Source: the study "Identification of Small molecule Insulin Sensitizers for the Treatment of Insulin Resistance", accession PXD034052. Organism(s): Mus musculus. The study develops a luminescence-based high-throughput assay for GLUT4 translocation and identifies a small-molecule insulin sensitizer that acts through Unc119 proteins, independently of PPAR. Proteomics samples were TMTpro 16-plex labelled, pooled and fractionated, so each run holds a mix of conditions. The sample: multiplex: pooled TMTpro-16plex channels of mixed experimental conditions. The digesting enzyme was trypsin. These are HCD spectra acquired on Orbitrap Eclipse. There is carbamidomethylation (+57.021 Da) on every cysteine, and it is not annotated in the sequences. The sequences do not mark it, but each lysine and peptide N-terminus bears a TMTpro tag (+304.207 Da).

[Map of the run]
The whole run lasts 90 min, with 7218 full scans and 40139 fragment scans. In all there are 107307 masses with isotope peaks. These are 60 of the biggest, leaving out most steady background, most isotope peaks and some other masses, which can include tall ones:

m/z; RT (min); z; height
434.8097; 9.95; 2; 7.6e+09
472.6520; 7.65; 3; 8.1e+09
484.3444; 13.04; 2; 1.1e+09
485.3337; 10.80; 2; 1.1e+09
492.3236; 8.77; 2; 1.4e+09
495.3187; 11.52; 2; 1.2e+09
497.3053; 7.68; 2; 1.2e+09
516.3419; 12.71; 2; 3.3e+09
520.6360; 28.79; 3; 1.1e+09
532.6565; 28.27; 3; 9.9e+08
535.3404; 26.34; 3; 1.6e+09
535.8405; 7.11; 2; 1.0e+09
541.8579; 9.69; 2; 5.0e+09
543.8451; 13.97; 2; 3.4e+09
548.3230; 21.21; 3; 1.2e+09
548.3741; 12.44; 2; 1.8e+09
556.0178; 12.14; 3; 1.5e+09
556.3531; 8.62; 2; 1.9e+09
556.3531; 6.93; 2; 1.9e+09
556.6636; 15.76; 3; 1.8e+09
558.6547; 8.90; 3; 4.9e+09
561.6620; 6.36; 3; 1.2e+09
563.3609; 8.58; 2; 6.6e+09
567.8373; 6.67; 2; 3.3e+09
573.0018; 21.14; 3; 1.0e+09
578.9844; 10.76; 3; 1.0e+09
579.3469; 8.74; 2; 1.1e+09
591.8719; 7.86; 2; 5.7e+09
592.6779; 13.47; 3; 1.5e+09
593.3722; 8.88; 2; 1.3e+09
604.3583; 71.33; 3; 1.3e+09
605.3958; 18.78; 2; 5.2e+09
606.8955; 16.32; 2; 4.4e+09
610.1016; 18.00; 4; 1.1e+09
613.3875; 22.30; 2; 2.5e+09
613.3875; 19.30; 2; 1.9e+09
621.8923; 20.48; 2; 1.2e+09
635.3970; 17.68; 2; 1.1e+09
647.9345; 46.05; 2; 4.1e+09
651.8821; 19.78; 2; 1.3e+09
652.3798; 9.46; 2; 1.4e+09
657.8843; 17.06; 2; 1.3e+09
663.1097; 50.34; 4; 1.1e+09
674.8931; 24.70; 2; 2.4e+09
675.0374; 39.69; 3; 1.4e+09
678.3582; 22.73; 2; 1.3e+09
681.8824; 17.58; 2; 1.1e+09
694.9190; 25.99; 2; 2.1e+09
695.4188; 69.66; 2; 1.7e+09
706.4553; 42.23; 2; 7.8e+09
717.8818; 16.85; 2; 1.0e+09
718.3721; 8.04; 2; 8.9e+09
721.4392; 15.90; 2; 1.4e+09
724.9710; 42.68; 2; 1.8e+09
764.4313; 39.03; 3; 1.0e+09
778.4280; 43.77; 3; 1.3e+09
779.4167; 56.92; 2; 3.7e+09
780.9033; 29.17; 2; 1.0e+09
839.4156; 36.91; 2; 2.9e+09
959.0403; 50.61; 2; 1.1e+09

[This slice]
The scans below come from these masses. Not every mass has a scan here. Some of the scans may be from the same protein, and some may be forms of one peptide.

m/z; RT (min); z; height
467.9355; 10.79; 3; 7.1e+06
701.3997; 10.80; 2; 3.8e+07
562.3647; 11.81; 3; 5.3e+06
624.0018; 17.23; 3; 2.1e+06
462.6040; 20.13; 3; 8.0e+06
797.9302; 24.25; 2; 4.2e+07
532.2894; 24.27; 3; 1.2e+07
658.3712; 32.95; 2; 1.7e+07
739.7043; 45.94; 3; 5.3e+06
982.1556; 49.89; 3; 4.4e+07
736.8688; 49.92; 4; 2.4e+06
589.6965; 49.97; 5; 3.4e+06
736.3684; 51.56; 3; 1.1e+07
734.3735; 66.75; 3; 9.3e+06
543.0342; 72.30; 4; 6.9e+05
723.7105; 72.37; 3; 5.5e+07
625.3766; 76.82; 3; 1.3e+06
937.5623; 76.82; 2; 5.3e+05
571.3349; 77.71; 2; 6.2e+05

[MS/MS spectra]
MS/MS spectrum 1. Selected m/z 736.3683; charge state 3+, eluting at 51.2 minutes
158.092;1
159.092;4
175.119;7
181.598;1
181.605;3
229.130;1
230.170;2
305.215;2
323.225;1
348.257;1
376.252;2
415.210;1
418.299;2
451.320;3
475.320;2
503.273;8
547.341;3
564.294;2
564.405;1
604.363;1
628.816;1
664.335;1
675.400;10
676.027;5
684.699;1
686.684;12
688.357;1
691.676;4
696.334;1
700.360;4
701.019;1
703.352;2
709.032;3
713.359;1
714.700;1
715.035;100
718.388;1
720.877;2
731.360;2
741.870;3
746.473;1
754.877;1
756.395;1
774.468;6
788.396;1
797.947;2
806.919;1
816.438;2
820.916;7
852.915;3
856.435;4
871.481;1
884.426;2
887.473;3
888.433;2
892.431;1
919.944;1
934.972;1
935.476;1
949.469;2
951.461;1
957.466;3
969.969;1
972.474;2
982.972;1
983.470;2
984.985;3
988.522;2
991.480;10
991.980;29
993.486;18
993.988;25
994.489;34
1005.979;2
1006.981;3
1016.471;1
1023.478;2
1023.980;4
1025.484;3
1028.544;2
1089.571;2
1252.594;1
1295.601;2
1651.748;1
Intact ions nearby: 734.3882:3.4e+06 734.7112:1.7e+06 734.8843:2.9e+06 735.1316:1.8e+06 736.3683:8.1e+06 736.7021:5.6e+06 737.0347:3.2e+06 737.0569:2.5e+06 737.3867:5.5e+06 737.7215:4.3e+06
Top hit: unknown

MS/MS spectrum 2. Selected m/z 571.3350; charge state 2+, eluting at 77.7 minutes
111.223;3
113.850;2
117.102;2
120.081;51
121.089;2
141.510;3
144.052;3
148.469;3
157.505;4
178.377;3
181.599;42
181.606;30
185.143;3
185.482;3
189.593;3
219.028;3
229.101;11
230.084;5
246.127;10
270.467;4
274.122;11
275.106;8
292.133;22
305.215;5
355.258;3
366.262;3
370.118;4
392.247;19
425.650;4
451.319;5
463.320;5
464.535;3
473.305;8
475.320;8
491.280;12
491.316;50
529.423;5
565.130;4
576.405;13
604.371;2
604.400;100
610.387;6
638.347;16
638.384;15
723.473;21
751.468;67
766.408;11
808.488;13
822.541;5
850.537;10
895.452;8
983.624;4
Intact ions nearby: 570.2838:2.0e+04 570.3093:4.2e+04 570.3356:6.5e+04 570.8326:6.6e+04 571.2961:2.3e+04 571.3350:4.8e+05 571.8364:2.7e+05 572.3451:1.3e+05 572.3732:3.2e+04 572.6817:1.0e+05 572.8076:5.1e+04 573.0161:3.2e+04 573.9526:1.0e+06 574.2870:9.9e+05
Top hit: SVLFVCL (probable)
Protein: Isoform 2 of Low molecular weight phosphotyrosine protein phosphatase (Acp1, Q9D358-2) (or a close relative)
Explained peaks: 120.081 [immonium F] | 274.122 [y(2)-H2O] | 292.133 [y(2)] | 305.215 [intact tag] | 392.247 [b(1)] | 463.320 [a(2)] | 473.305 [b(2)-H2O] | 491.316 [b(2)] | 576.405 [a(3)] | 604.400 [b(3)] | 723.473 [a(4)] | 751.468 [b(4)] | 822.541 [a(5)] | 850.537 [b(5)]

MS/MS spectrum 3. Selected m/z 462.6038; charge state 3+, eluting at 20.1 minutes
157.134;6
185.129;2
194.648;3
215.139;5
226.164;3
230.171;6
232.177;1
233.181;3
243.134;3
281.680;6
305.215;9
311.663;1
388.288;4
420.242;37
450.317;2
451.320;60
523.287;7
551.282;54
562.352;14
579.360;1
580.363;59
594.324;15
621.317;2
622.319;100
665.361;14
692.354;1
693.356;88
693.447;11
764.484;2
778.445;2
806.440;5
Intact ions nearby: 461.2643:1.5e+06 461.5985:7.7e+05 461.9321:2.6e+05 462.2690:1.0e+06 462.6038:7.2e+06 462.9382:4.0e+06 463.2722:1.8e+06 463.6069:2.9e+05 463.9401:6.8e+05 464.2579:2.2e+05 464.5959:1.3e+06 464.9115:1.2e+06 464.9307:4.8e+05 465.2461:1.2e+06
Top hit: DMAALEK (secure)
Protein: Tubulin alpha-1B chain (Tuba1b, P05213) (or a close relative)
Explained peaks: 157.134 [int(AL-CO)] | 185.129 [int(AL)] | 215.139 [int(LE-CO)] | 226.164 [y(1)++] | 243.134 [int(LE)] | 281.680 [y(2)-H2O++] | 305.215 [intact tag] | 420.242 [b(1)] | 451.320 [y(1)] | 523.287 [a(2)] | 551.282 [b(2)] | 562.352 [y(2)-H2O] | 580.363 [y(2)] | 594.324 [a(3)] | 622.319 [b(3)] | 665.361 [a(4)] | 693.356 [b(4)] | 693.447 [y(3)] | 764.484 [y(4)] | 778.445 [a(5)] | 806.440 [b(5)]

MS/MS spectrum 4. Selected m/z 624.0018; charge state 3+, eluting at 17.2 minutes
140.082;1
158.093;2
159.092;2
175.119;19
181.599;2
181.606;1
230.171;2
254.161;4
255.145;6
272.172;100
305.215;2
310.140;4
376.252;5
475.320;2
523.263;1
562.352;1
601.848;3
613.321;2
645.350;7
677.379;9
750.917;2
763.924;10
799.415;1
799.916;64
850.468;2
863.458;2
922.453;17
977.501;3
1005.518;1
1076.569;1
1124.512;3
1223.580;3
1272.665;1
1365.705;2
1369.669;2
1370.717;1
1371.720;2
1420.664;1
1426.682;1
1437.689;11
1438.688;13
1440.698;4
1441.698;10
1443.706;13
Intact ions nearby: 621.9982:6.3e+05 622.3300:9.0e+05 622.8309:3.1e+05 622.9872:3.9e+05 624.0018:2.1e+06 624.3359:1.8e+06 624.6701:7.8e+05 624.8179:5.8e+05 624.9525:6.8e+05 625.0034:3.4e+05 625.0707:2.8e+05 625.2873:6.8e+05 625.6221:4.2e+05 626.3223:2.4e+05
Top hit: AVSDWNVGRPPDPR (secure)
Protein: Isoform 2 of Low molecular weight phosphotyrosine protein phosphatase (Acp1, Q9D358-2) (or a close relative)
Explained peaks: 158.093 [y(1)-NH3] | 159.092 [immonium W] | 175.119 [y(1)] | 254.161 [y(2)-H2O] | 255.145 [y(2)-NH3] | 272.172 [y(2)] | 305.215 [intact tag] | 310.140 [int(PPD)] | 376.252 [b(1)] | 475.320 [b(2)] | 562.352 [b(3)] | 645.350 [b(9)++] | 677.379 [b(4)] | 799.916 [b(12)++] | 863.458 [b(5)] | 977.501 [b(6)] | 1076.569 [b(7)] | 1272.665 [b(9)-NH3]

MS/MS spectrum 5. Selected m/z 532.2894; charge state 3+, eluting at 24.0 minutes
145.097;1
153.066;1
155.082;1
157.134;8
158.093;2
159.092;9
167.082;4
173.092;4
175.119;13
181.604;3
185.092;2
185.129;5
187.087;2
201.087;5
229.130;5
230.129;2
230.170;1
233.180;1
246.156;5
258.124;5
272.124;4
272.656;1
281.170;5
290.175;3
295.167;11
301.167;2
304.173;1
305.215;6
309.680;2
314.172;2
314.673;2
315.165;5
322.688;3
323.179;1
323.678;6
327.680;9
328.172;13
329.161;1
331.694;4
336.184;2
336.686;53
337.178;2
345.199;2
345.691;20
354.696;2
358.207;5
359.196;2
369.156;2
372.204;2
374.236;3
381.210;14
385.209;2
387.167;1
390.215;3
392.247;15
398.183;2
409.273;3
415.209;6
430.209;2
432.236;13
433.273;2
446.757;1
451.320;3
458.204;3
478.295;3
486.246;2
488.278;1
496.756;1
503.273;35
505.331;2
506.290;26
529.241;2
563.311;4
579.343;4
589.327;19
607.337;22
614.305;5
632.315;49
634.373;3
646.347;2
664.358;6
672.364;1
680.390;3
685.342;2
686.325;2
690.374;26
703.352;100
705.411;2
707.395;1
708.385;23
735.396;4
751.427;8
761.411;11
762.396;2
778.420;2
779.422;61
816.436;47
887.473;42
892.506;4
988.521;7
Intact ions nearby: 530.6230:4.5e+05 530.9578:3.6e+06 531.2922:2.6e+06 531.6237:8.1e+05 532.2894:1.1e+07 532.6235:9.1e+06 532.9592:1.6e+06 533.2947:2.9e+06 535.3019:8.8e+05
Top hit: SNTTAIAEAWAR (secure)
Protein: Tubulin alpha-1B chain (Tuba1b, P05213) (or a close relative)
Explained peaks: 145.097 [int(TA-CO)] | 155.082 [int(TA-H2O)] | 157.134 [int(AI-CO)] | 158.093 [y(1)-NH3] | 159.092 [immonium W] | 173.092 [int(TA)] | 175.119 [y(1)] | 185.129 [int(AI)] | 201.087 [int(AE)] | 229.130 [y(2)-NH3] | 230.129 [int(AW-CO)] | 246.156 [y(2)] | 258.124 [int(AW)] | 272.124 [int(AEA)] | 305.215 [intact tag] | 314.172 [int(IAE)] | 329.161 [int(AWA)] | 369.156 [int(EAW-H2O)] | 385.209 [int(AIAE)] | 387.167 [int(EAW)] | 392.247 [b(1)] | 415.209 [y(3)-NH3] | 432.236 [y(3)] | 458.204 [int(AEAW)] | 478.295 [a(2)] | 486.246 [y(4)-NH3] | 488.278 [b(2)-H2O] | 503.273 [y(4)] | 506.290 [b(2)] | 579.343 [a(3)] | 589.327 [b(3)-H2O] | 607.337 [b(3)] | 614.305 [y(5)-H2O] | 632.315 [y(5)] | 680.390 [a(4)] | 685.342 [y(6)-H2O] | 686.325 [y(6)-NH3] | 690.374 [b(4)-H2O] | 703.352 [y(6)] | 708.385 [b(4)] | 751.427 [a(5)] | 761.411 [b(5)-H2O] | 762.396 [b(5)-NH3] | 779.422 [b(5)] | 816.436 [y(7)] | 887.473 [y(8)] | 892.506 [b(6)] | 988.521 [y(9)]

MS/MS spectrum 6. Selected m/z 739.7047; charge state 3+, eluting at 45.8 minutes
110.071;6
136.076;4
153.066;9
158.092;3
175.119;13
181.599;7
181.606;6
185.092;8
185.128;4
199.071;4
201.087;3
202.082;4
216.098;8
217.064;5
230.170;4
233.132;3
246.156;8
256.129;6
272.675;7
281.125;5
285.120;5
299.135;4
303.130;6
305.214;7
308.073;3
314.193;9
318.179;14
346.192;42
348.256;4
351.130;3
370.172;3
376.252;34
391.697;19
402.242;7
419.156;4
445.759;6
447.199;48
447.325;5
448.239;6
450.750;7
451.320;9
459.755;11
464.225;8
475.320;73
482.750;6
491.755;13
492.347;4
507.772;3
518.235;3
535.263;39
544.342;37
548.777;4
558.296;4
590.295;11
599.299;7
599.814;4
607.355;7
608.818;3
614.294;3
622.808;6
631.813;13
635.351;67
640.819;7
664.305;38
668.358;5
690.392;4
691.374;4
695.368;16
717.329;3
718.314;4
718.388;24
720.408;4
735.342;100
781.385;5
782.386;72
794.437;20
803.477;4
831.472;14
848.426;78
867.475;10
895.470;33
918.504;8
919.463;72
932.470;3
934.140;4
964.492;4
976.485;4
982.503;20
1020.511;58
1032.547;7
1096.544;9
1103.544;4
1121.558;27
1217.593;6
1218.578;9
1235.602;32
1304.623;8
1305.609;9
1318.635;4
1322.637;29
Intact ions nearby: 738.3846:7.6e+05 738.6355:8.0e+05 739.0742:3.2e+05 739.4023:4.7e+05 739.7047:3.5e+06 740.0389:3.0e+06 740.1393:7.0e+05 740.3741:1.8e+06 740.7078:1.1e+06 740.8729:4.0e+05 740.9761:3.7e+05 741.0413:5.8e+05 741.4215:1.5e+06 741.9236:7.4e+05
Top hit: AVCM[Oxidation]LSNTTAIAEAW[Dioxidation]AR (probable)
Protein: Tubulin alpha-1B chain (Tuba1b, P05213) (or a close relative)
Explained peaks: 158.092 [y(1)-NH3] | 175.119 [y(1)] | 185.128 [int(AI)] | 201.087 [int(AE)] | 202.082 [int(SN)] | 216.098 [int(NT)] | 246.156 [y(2)] | 285.120 [int(SNT-H2O)] | 303.130 [int(SNT)] | 305.214 [intact tag] | 308.073 [int(CM[Oxidation])] | 348.256 [a(1)] | 376.252 [b(1)] | 419.156 [int(EAW[Dioxidation])] | 447.199 [y(3)-NH3] | 447.325 [a(2)] | 464.225 [y(3)] | 475.320 [b(2)] | 518.235 [y(4)-NH3] | 535.263 [y(4)] | 607.355 [a(3)] | 635.351 [b(3)] | 664.305 [y(5)] | 717.329 [y(6)-H2O] | 718.314 [y(6)-NH3] | 718.388 [b(4)-CH4SO] | 735.342 [y(6)] | 782.386 [b(4)] | 831.472 [b(5)-CH4SO] | 848.426 [y(7)] | 867.475 [a(5)] | 895.470 [b(5)] | 918.504 [b(6)-CH4SO] | 919.463 [y(8)] | 964.492 [b(6)-H2O] | 982.503 [b(6)] | 1020.511 [y(9)] | 1032.547 [b(7)-CH4SO] | 1096.544 [b(7)] | 1103.544 [y(10)-H2O] | 1121.558 [y(10)] | 1217.593 [y(11)-H2O] | 1218.578 [y(11)-NH3] | 1235.602 [y(11)] | 1304.623 [y(12)-H2O] | 1305.609 [y(12)-NH3] | 1322.637 [y(12)]

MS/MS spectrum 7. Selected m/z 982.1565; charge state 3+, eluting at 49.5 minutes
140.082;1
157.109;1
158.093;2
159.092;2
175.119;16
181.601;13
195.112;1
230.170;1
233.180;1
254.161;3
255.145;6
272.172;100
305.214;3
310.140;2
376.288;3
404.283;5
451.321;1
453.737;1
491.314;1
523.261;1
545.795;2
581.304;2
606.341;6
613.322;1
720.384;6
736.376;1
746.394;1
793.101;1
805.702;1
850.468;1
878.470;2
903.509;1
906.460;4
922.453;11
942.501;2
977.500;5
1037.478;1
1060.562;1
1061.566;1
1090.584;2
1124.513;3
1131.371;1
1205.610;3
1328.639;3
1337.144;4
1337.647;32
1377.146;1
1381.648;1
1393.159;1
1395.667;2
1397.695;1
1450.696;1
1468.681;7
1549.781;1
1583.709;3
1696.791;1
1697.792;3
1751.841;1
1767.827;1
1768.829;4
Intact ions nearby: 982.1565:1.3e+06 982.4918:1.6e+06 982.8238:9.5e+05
Compared with scan 4, this peptide measures about 1074.46 Da heavier. Recurring here: scan 4's y(1) and y(2). Shifted by that mass, divided by the ion's charge: scan 4's b(2) to 1549.781 (b(12) here), b(4) to 1751.841 (b(14) here), b(12)++ to 1337.144 (b(22)++ here).
Top hit: VSDNWAIDSSAVSDWNVGRPPDPR (secure)
Protein: Isoform 2 of Low molecular weight phosphotyrosine protein phosphatase (Acp1, Q9D358-2) (or a close relative)
Explained peaks: 157.109 [y(1)-H2O] | 158.093 [y(1)-NH3] | 159.092 [immonium W] | 175.119 [y(1)] | 195.112 [int(PP)] | 254.161 [y(2)-H2O] | 255.145 [y(2)-NH3] | 272.172 [y(2)] | 305.214 [intact tag] | 310.140 [int(PPD)] | 376.288 [a(1)] | 404.283 [b(1)] | 491.314 [b(2)] | 581.304 [y(5)] | 606.341 [b(3)] | 720.384 [b(4)] | 878.470 [a(5)] | 906.460 [b(5)] | 977.500 [b(6)] | 1090.584 [b(7)] | 1205.610 [b(8)] | 1328.639 [b(22)-NH3++] | 1337.144 [b(22)++] | 1377.146 [b(23)-NH3++] | 1395.667 [y(12)] | 1549.781 [b(12)] | 1751.841 [b(14)]

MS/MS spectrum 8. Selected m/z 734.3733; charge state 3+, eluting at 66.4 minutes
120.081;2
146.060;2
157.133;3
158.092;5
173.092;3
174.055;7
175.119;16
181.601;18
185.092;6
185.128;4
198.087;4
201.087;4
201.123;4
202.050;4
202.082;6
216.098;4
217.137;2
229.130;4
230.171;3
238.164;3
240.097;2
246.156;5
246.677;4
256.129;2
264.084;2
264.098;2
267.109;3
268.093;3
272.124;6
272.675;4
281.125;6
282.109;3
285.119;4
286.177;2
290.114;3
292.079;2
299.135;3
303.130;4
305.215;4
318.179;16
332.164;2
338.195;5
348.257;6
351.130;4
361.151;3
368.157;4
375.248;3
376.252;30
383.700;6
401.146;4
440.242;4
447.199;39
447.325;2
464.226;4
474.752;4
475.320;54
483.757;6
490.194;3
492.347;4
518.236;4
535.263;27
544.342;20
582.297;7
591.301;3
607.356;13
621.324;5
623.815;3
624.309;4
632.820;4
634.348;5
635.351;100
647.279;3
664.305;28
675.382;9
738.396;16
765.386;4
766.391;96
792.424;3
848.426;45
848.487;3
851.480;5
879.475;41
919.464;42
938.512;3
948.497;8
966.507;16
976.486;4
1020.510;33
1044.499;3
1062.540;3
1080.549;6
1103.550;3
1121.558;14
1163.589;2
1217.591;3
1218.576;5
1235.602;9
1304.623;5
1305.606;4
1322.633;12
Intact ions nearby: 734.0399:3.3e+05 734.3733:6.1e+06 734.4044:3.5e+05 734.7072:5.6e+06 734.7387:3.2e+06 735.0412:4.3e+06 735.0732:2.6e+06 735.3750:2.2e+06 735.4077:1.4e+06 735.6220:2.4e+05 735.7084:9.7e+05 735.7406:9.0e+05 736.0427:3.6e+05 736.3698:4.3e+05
Compared with scan 6, this peptide measures about 15.99 Da lighter. Recurring here: that scan's y(4), y(5), y(7), y(8), y(9), y(10), y(11) and y(12). Shifted by that mass: scan 6's b(4) to 766.391, b(5) to 879.475, b(6) to 966.507, b(7) to 1080.549.
Top hit: AVCMLSNTTAIAEAW[Dioxidation]AR (probable)
Protein: Tubulin alpha-1B chain (Tuba1b, P05213) (or a close relative)
Explained peaks: 157.133 [int(AI-CO)] | 158.092 [y(1)-NH3] | 173.092 [int(TA)] | 175.119 [y(1)] | 185.128 [int(AI)] | 198.087 [int(NT-H2O)] | 201.087 [int(AE)] | 201.123 [int(LS)] | 202.082 [int(SN)] | 216.098 [int(NT)] | 229.130 [y(2)-NH3] | 246.156 [y(2)] | 264.084 [int(CM-CO)] | 272.124 [int(AEA)] | 285.119 [int(SNT-H2O)] | 286.177 [int(TAI)] | 290.114 [int(AW[Dioxidation])] | 292.079 [int(CM)] | 303.130 [int(SNT)] | 305.215 [intact tag] | 332.164 [int(MLS)] | 348.257 [a(1)] | 361.151 [int(AW[Dioxidation]A)] | 376.252 [b(1)] | 447.199 [y(3)-NH3] | 447.325 [a(2)] | 464.226 [y(3)] | 475.320 [b(2)] | 490.194 [int(AEAW[Dioxidation])] | 518.236 [y(4)-NH3] | 535.263 [y(4)] | 607.356 [a(3)] | 635.351 [b(3)] | 647.279 [y(5)-NH3] | 664.305 [y(5)] | 738.396 [a(4)] | 766.391 [b(4)] | 848.426 [y(7)] | 851.480 [a(5)] | 879.475 [b(5)] | 919.464 [y(8)] | 938.512 [a(6)] | 948.497 [b(6)-H2O] | 966.507 [b(6)] | 1020.510 [y(9)] | 1062.540 [b(7)-H2O] | 1080.549 [b(7)] | 1103.550 [y(10)-H2O] | 1121.558 [y(10)] | 1163.589 [b(8)-H2O] | 1217.591 [y(11)-H2O] | 1218.576 [y(11)-NH3] | 1235.602 [y(11)] | 1304.623 [y(12)-H2O] | 1305.606 [y(12)-NH3] | 1322.633 [y(12)]

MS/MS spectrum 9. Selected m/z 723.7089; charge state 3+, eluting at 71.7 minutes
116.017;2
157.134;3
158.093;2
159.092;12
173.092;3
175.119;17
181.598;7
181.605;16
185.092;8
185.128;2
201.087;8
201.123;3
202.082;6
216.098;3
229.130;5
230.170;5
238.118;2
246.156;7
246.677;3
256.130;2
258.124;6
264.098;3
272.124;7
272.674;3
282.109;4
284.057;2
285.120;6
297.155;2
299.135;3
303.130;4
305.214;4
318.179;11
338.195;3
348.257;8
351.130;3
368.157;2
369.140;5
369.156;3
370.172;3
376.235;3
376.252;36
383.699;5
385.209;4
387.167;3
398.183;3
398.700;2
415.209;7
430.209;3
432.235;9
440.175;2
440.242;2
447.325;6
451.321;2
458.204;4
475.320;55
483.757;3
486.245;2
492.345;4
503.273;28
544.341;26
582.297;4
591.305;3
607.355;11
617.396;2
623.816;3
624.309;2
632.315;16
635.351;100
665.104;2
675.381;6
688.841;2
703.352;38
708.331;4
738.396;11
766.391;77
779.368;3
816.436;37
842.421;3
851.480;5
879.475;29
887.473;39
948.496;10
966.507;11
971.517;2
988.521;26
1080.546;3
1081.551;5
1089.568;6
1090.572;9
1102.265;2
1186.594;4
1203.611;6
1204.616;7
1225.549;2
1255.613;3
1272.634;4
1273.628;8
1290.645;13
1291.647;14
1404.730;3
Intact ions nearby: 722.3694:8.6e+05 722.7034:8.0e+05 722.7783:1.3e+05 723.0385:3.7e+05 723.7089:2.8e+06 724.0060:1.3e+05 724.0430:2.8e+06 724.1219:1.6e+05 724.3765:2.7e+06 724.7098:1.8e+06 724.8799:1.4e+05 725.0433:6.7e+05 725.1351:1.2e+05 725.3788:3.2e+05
Relative to scan 8, the neutral mass is about 31.99 Da lighter. Recurring here: scan 8's b(2), b(3), b(4), b(5), b(6), b(7), y(1) and y(2). Moved by the same mass: that scan's y(3) to 432.235, y(4) to 503.273, y(5) to 632.315, y(7) to 816.436, y(8) to 887.473.
Top hit: AVCMLSNTTAIAEAWAR (secure)
Protein: Tubulin alpha-1B chain (Tuba1b, P05213) (or a close relative)
Explained peaks: 157.134 [int(AI-CO)] | 158.093 [y(1)-NH3] | 159.092 [immonium W] | 173.092 [int(TA)] | 175.119 [y(1)] | 185.128 [int(AI)] | 201.087 [int(AE)] | 201.123 [int(LS)] | 202.082 [int(SN)] | 216.098 [int(NT)] | 229.130 [y(2)-NH3] | 246.156 [y(2)] | 258.124 [int(AW)] | 272.124 [int(AEA)] | 285.120 [int(SNT-H2O)] | 303.130 [int(SNT)] | 305.214 [intact tag] | 348.257 [a(1)] | 369.156 [int(EAW-H2O)] | 376.252 [b(1)] | 385.209 [int(AIAE)] | 387.167 [int(EAW)] | 415.209 [y(3)-NH3] | 432.235 [y(3)] | 447.325 [a(2)] | 458.204 [int(AEAW)] | 475.320 [b(2)] | 486.245 [y(4)-NH3] | 503.273 [y(4)] | 607.355 [a(3)] | 632.315 [y(5)] | 635.351 [b(3)] | 703.352 [y(6)] | 738.396 [a(4)] | 766.391 [b(4)] | 816.436 [y(7)] | 851.480 [a(5)] | 879.475 [b(5)] | 887.473 [y(8)] | 948.496 [b(6)-H2O] | 966.507 [b(6)] | 988.521 [y(9)] | 1080.546 [b(7)] | 1089.568 [y(10)] | 1186.594 [y(11)-NH3] | 1203.611 [y(11)] | 1204.616 [y(11) M+1] | 1272.634 [y(12)-H2O] | 1273.628 [y(12)-NH3] | 1290.645 [y(12)] | 1291.647 [y(12) M+1]

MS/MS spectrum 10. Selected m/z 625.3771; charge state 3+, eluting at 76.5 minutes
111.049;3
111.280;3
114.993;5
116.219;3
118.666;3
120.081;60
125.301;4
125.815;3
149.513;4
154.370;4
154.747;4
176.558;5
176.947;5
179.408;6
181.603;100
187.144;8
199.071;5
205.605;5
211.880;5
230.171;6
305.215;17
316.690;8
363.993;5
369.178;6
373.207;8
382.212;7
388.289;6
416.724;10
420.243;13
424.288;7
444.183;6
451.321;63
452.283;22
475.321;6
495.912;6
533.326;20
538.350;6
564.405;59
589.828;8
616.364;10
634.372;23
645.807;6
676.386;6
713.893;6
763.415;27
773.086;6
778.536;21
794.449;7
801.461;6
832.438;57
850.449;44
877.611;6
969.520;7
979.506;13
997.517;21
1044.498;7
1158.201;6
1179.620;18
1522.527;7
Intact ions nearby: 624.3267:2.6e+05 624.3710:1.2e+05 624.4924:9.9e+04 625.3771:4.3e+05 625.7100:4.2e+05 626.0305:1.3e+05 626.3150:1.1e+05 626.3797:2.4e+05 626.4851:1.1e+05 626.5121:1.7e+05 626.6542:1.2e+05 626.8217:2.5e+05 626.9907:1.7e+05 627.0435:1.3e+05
Top hit: DLTESFVTILK (secure)
Protein: AP-4 complex subunit epsilon-1 (Ap4e1, Q80V94)
Explained peaks: 120.081 [immonium F] | 305.215 [intact tag] | 420.243 [b(1)] | 451.321 [y(1)] | 533.326 [b(2)] | 564.405 [y(2)] | 616.364 [b(3)-H2O] | 634.372 [b(3)] | 763.415 [b(4)] | 778.536 [y(4)] | 832.438 [b(5)-H2O] | 850.449 [b(5)] | 877.611 [y(5)] | 969.520 [a(6)] | 979.506 [b(6)-H2O] | 997.517 [b(6)] | 1179.620 [b(8)-H2O]

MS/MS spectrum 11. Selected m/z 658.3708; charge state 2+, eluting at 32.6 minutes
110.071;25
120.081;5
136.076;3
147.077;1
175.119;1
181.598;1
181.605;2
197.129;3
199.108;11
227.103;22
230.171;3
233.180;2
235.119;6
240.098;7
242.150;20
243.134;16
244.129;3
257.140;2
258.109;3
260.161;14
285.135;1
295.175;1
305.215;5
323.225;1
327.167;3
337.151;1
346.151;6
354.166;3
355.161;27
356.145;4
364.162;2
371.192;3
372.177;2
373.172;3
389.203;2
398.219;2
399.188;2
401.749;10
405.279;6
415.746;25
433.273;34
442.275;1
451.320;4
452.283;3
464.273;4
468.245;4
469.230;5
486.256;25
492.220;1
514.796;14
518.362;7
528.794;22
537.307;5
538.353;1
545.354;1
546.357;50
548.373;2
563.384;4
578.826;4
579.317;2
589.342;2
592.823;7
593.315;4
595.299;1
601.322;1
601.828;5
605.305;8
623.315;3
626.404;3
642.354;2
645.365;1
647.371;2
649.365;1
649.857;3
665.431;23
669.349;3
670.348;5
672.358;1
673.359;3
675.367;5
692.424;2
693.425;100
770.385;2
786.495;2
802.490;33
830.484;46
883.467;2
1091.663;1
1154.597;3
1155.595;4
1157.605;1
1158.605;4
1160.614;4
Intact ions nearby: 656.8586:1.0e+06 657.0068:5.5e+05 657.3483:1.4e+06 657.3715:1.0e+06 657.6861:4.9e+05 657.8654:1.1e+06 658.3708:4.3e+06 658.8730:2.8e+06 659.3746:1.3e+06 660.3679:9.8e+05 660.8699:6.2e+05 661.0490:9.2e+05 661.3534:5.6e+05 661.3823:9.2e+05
Top hit: QLFHPEQL (secure)
Protein: Tubulin alpha-1B chain (Tuba1b, P05213) (or a close relative)
Explained peaks: 110.071 [immonium H] | 120.081 [immonium F] | 199.108 [int(PE-CO)] | 227.103 [int(PE)] | 235.119 [int(HP)] | 240.098 [int(EQ-H2O)] | 242.150 [y(2)-H2O] | 243.134 [y(2)-NH3] | 257.140 [int(FH-CO)] | 258.109 [int(EQ)] | 260.161 [y(2)] | 285.135 [int(FH)] | 305.215 [intact tag] | 337.151 [int(PEQ-H2O)] | 346.151 [int(HPE-H2O)] | 355.161 [int(PEQ)] | 364.162 [int(HPE)] | 371.192 [y(3)-H2O] | 372.177 [y(3)-NH3] | 389.203 [y(3)] | 398.219 [int(LFH)] | 405.279 [a(1)] | 415.746 [b(4)++] | 433.273 [b(1)] | 464.273 [b(5)++] | 468.245 [y(4)-H2O] | 469.230 [y(4)-NH3] | 486.256 [y(4)] | 492.220 [int(HPEQ)] | 518.362 [a(2)] | 528.794 [b(6)++] | 546.357 [b(2)] | 592.823 [b(7)++] | 605.305 [y(5)-H2O] | 623.315 [y(5)] | 649.365 [p-H2O++] | 649.857 [p-NH3++] | 665.431 [a(3)] | 693.425 [b(3)] | 770.385 [y(6)] | 802.490 [a(4)] | 830.484 [b(4)] | 883.467 [y(7)]

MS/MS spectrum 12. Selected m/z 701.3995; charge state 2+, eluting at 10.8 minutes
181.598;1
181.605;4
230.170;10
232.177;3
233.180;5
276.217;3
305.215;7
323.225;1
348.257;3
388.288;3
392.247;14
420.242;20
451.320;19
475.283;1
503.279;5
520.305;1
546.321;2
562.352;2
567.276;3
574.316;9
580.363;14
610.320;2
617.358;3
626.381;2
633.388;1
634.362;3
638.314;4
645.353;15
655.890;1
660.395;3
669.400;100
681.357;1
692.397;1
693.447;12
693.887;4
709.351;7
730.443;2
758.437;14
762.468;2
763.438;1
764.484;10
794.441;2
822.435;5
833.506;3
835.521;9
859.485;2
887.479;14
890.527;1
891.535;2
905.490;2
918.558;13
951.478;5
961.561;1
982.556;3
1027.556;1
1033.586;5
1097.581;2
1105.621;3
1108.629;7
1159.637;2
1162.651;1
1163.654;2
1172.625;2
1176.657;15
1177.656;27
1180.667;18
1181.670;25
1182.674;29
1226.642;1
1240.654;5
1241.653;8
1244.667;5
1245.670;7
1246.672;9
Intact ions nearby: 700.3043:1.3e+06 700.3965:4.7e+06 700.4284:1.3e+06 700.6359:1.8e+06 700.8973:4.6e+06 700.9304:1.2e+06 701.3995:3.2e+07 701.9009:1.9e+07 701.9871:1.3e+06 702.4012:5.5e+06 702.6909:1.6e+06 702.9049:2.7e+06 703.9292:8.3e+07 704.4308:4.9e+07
Relative to scan 3, this peptide measures about 15.99 Da heavier. Shared peaks include scan 3's b(1), y(1), y(2), y(3) and y(4). Moved by the same mass: that scan's b(2) to 567.276, b(3) to 638.314, b(4) to 709.351, b(5) to 822.435.
Top hit: DM[Oxidation]AALEK (secure)
Protein: Tubulin alpha-1B chain (Tuba1b, P05213) (or a close relative)
Explained peaks: 305.215 [intact tag] | 392.247 [a(1)] | 420.242 [b(1)] | 451.320 [y(1)] | 503.279 [b(2)-CH4SO] | 562.352 [y(2)-H2O] | 567.276 [b(2)] | 574.316 [b(3)-CH4SO] | 580.363 [y(2)] | 610.320 [a(3)] | 638.314 [b(3)] | 645.353 [b(4)-CH4SO] | 669.400 [p-CH4SO++] | 681.357 [a(4)] | 692.397 [p-H2O++] | 693.447 [y(3)] | 709.351 [b(4)] | 758.437 [b(5)-CH4SO] | 764.484 [y(4)] | 794.441 [a(5)] | 822.435 [b(5)] | 835.521 [y(5)] | 887.479 [b(6)-CH4SO] | 918.558 [y(6)-CH4SO] | 951.478 [b(6)] | 982.556 [y(6)]

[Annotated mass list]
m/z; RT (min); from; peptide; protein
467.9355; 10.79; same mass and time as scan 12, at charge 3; DM[Oxidation]AALEK; Tuba1b (or a close relative)
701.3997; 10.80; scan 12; DM[Oxidation]AALEK; Tuba1b (or a close relative)
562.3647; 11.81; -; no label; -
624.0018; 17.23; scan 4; AVSDWNVGRPPDPR; Acp1 (or a close relative)
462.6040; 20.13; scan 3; DMAALEK; Tuba1b (or a close relative)
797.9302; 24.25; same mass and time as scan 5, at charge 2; SNTTAIAEAWAR; Tuba1b (or a close relative)
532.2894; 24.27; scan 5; SNTTAIAEAWAR; Tuba1b (or a close relative)
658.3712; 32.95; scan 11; QLFHPEQL; Tuba1b (or a close relative)
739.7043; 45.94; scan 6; AVCM[Oxidation]LSNTTAIAEAW[Dioxidation]AR; Tuba1b (or a close relative)
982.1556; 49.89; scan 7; VSDNWAIDSSAVSDWNVGRPPDPR; Acp1 (or a close relative)
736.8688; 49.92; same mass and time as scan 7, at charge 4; VSDNWAIDSSAVSDWNVGRPPDPR; Acp1 (or a close relative)
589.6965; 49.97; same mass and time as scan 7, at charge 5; VSDNWAIDSSAVSDWNVGRPPDPR; Acp1 (or a close relative)
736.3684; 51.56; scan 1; no label; -
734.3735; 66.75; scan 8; AVCMLSNTTAIAEAW[Dioxidation]AR; Tuba1b (or a close relative)
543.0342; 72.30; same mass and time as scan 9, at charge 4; AVCMLSNTTAIAEAWAR; Tuba1b (or a close relative)
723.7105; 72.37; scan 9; AVCMLSNTTAIAEAWAR; Tuba1b (or a close relative)
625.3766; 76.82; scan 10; DLTESFVTILK; Ap4e1
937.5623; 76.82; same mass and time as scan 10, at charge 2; DLTESFVTILK; Ap4e1
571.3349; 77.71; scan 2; SVLFVCL; Acp1 (or a close relative)

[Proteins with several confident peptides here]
- Scans 2, 4 and 7: 3 peptides of Isoform 2 of Low molecular weight phosphotyrosine protein phosphatase (Acp1, Q9D358-2). These scans cover residues 8-14 and 36-59 of its 158 residues. Each could also come from a close relative.
- Scans 3, 5, 6, 8, 9, 11 and 12: 4 peptides of Tubulin alpha-1B chain (Tuba1b, P05213). These scans cover residues 85-92, 374-390 and 424-430 of its 451 residues. Each could also come from a close relative.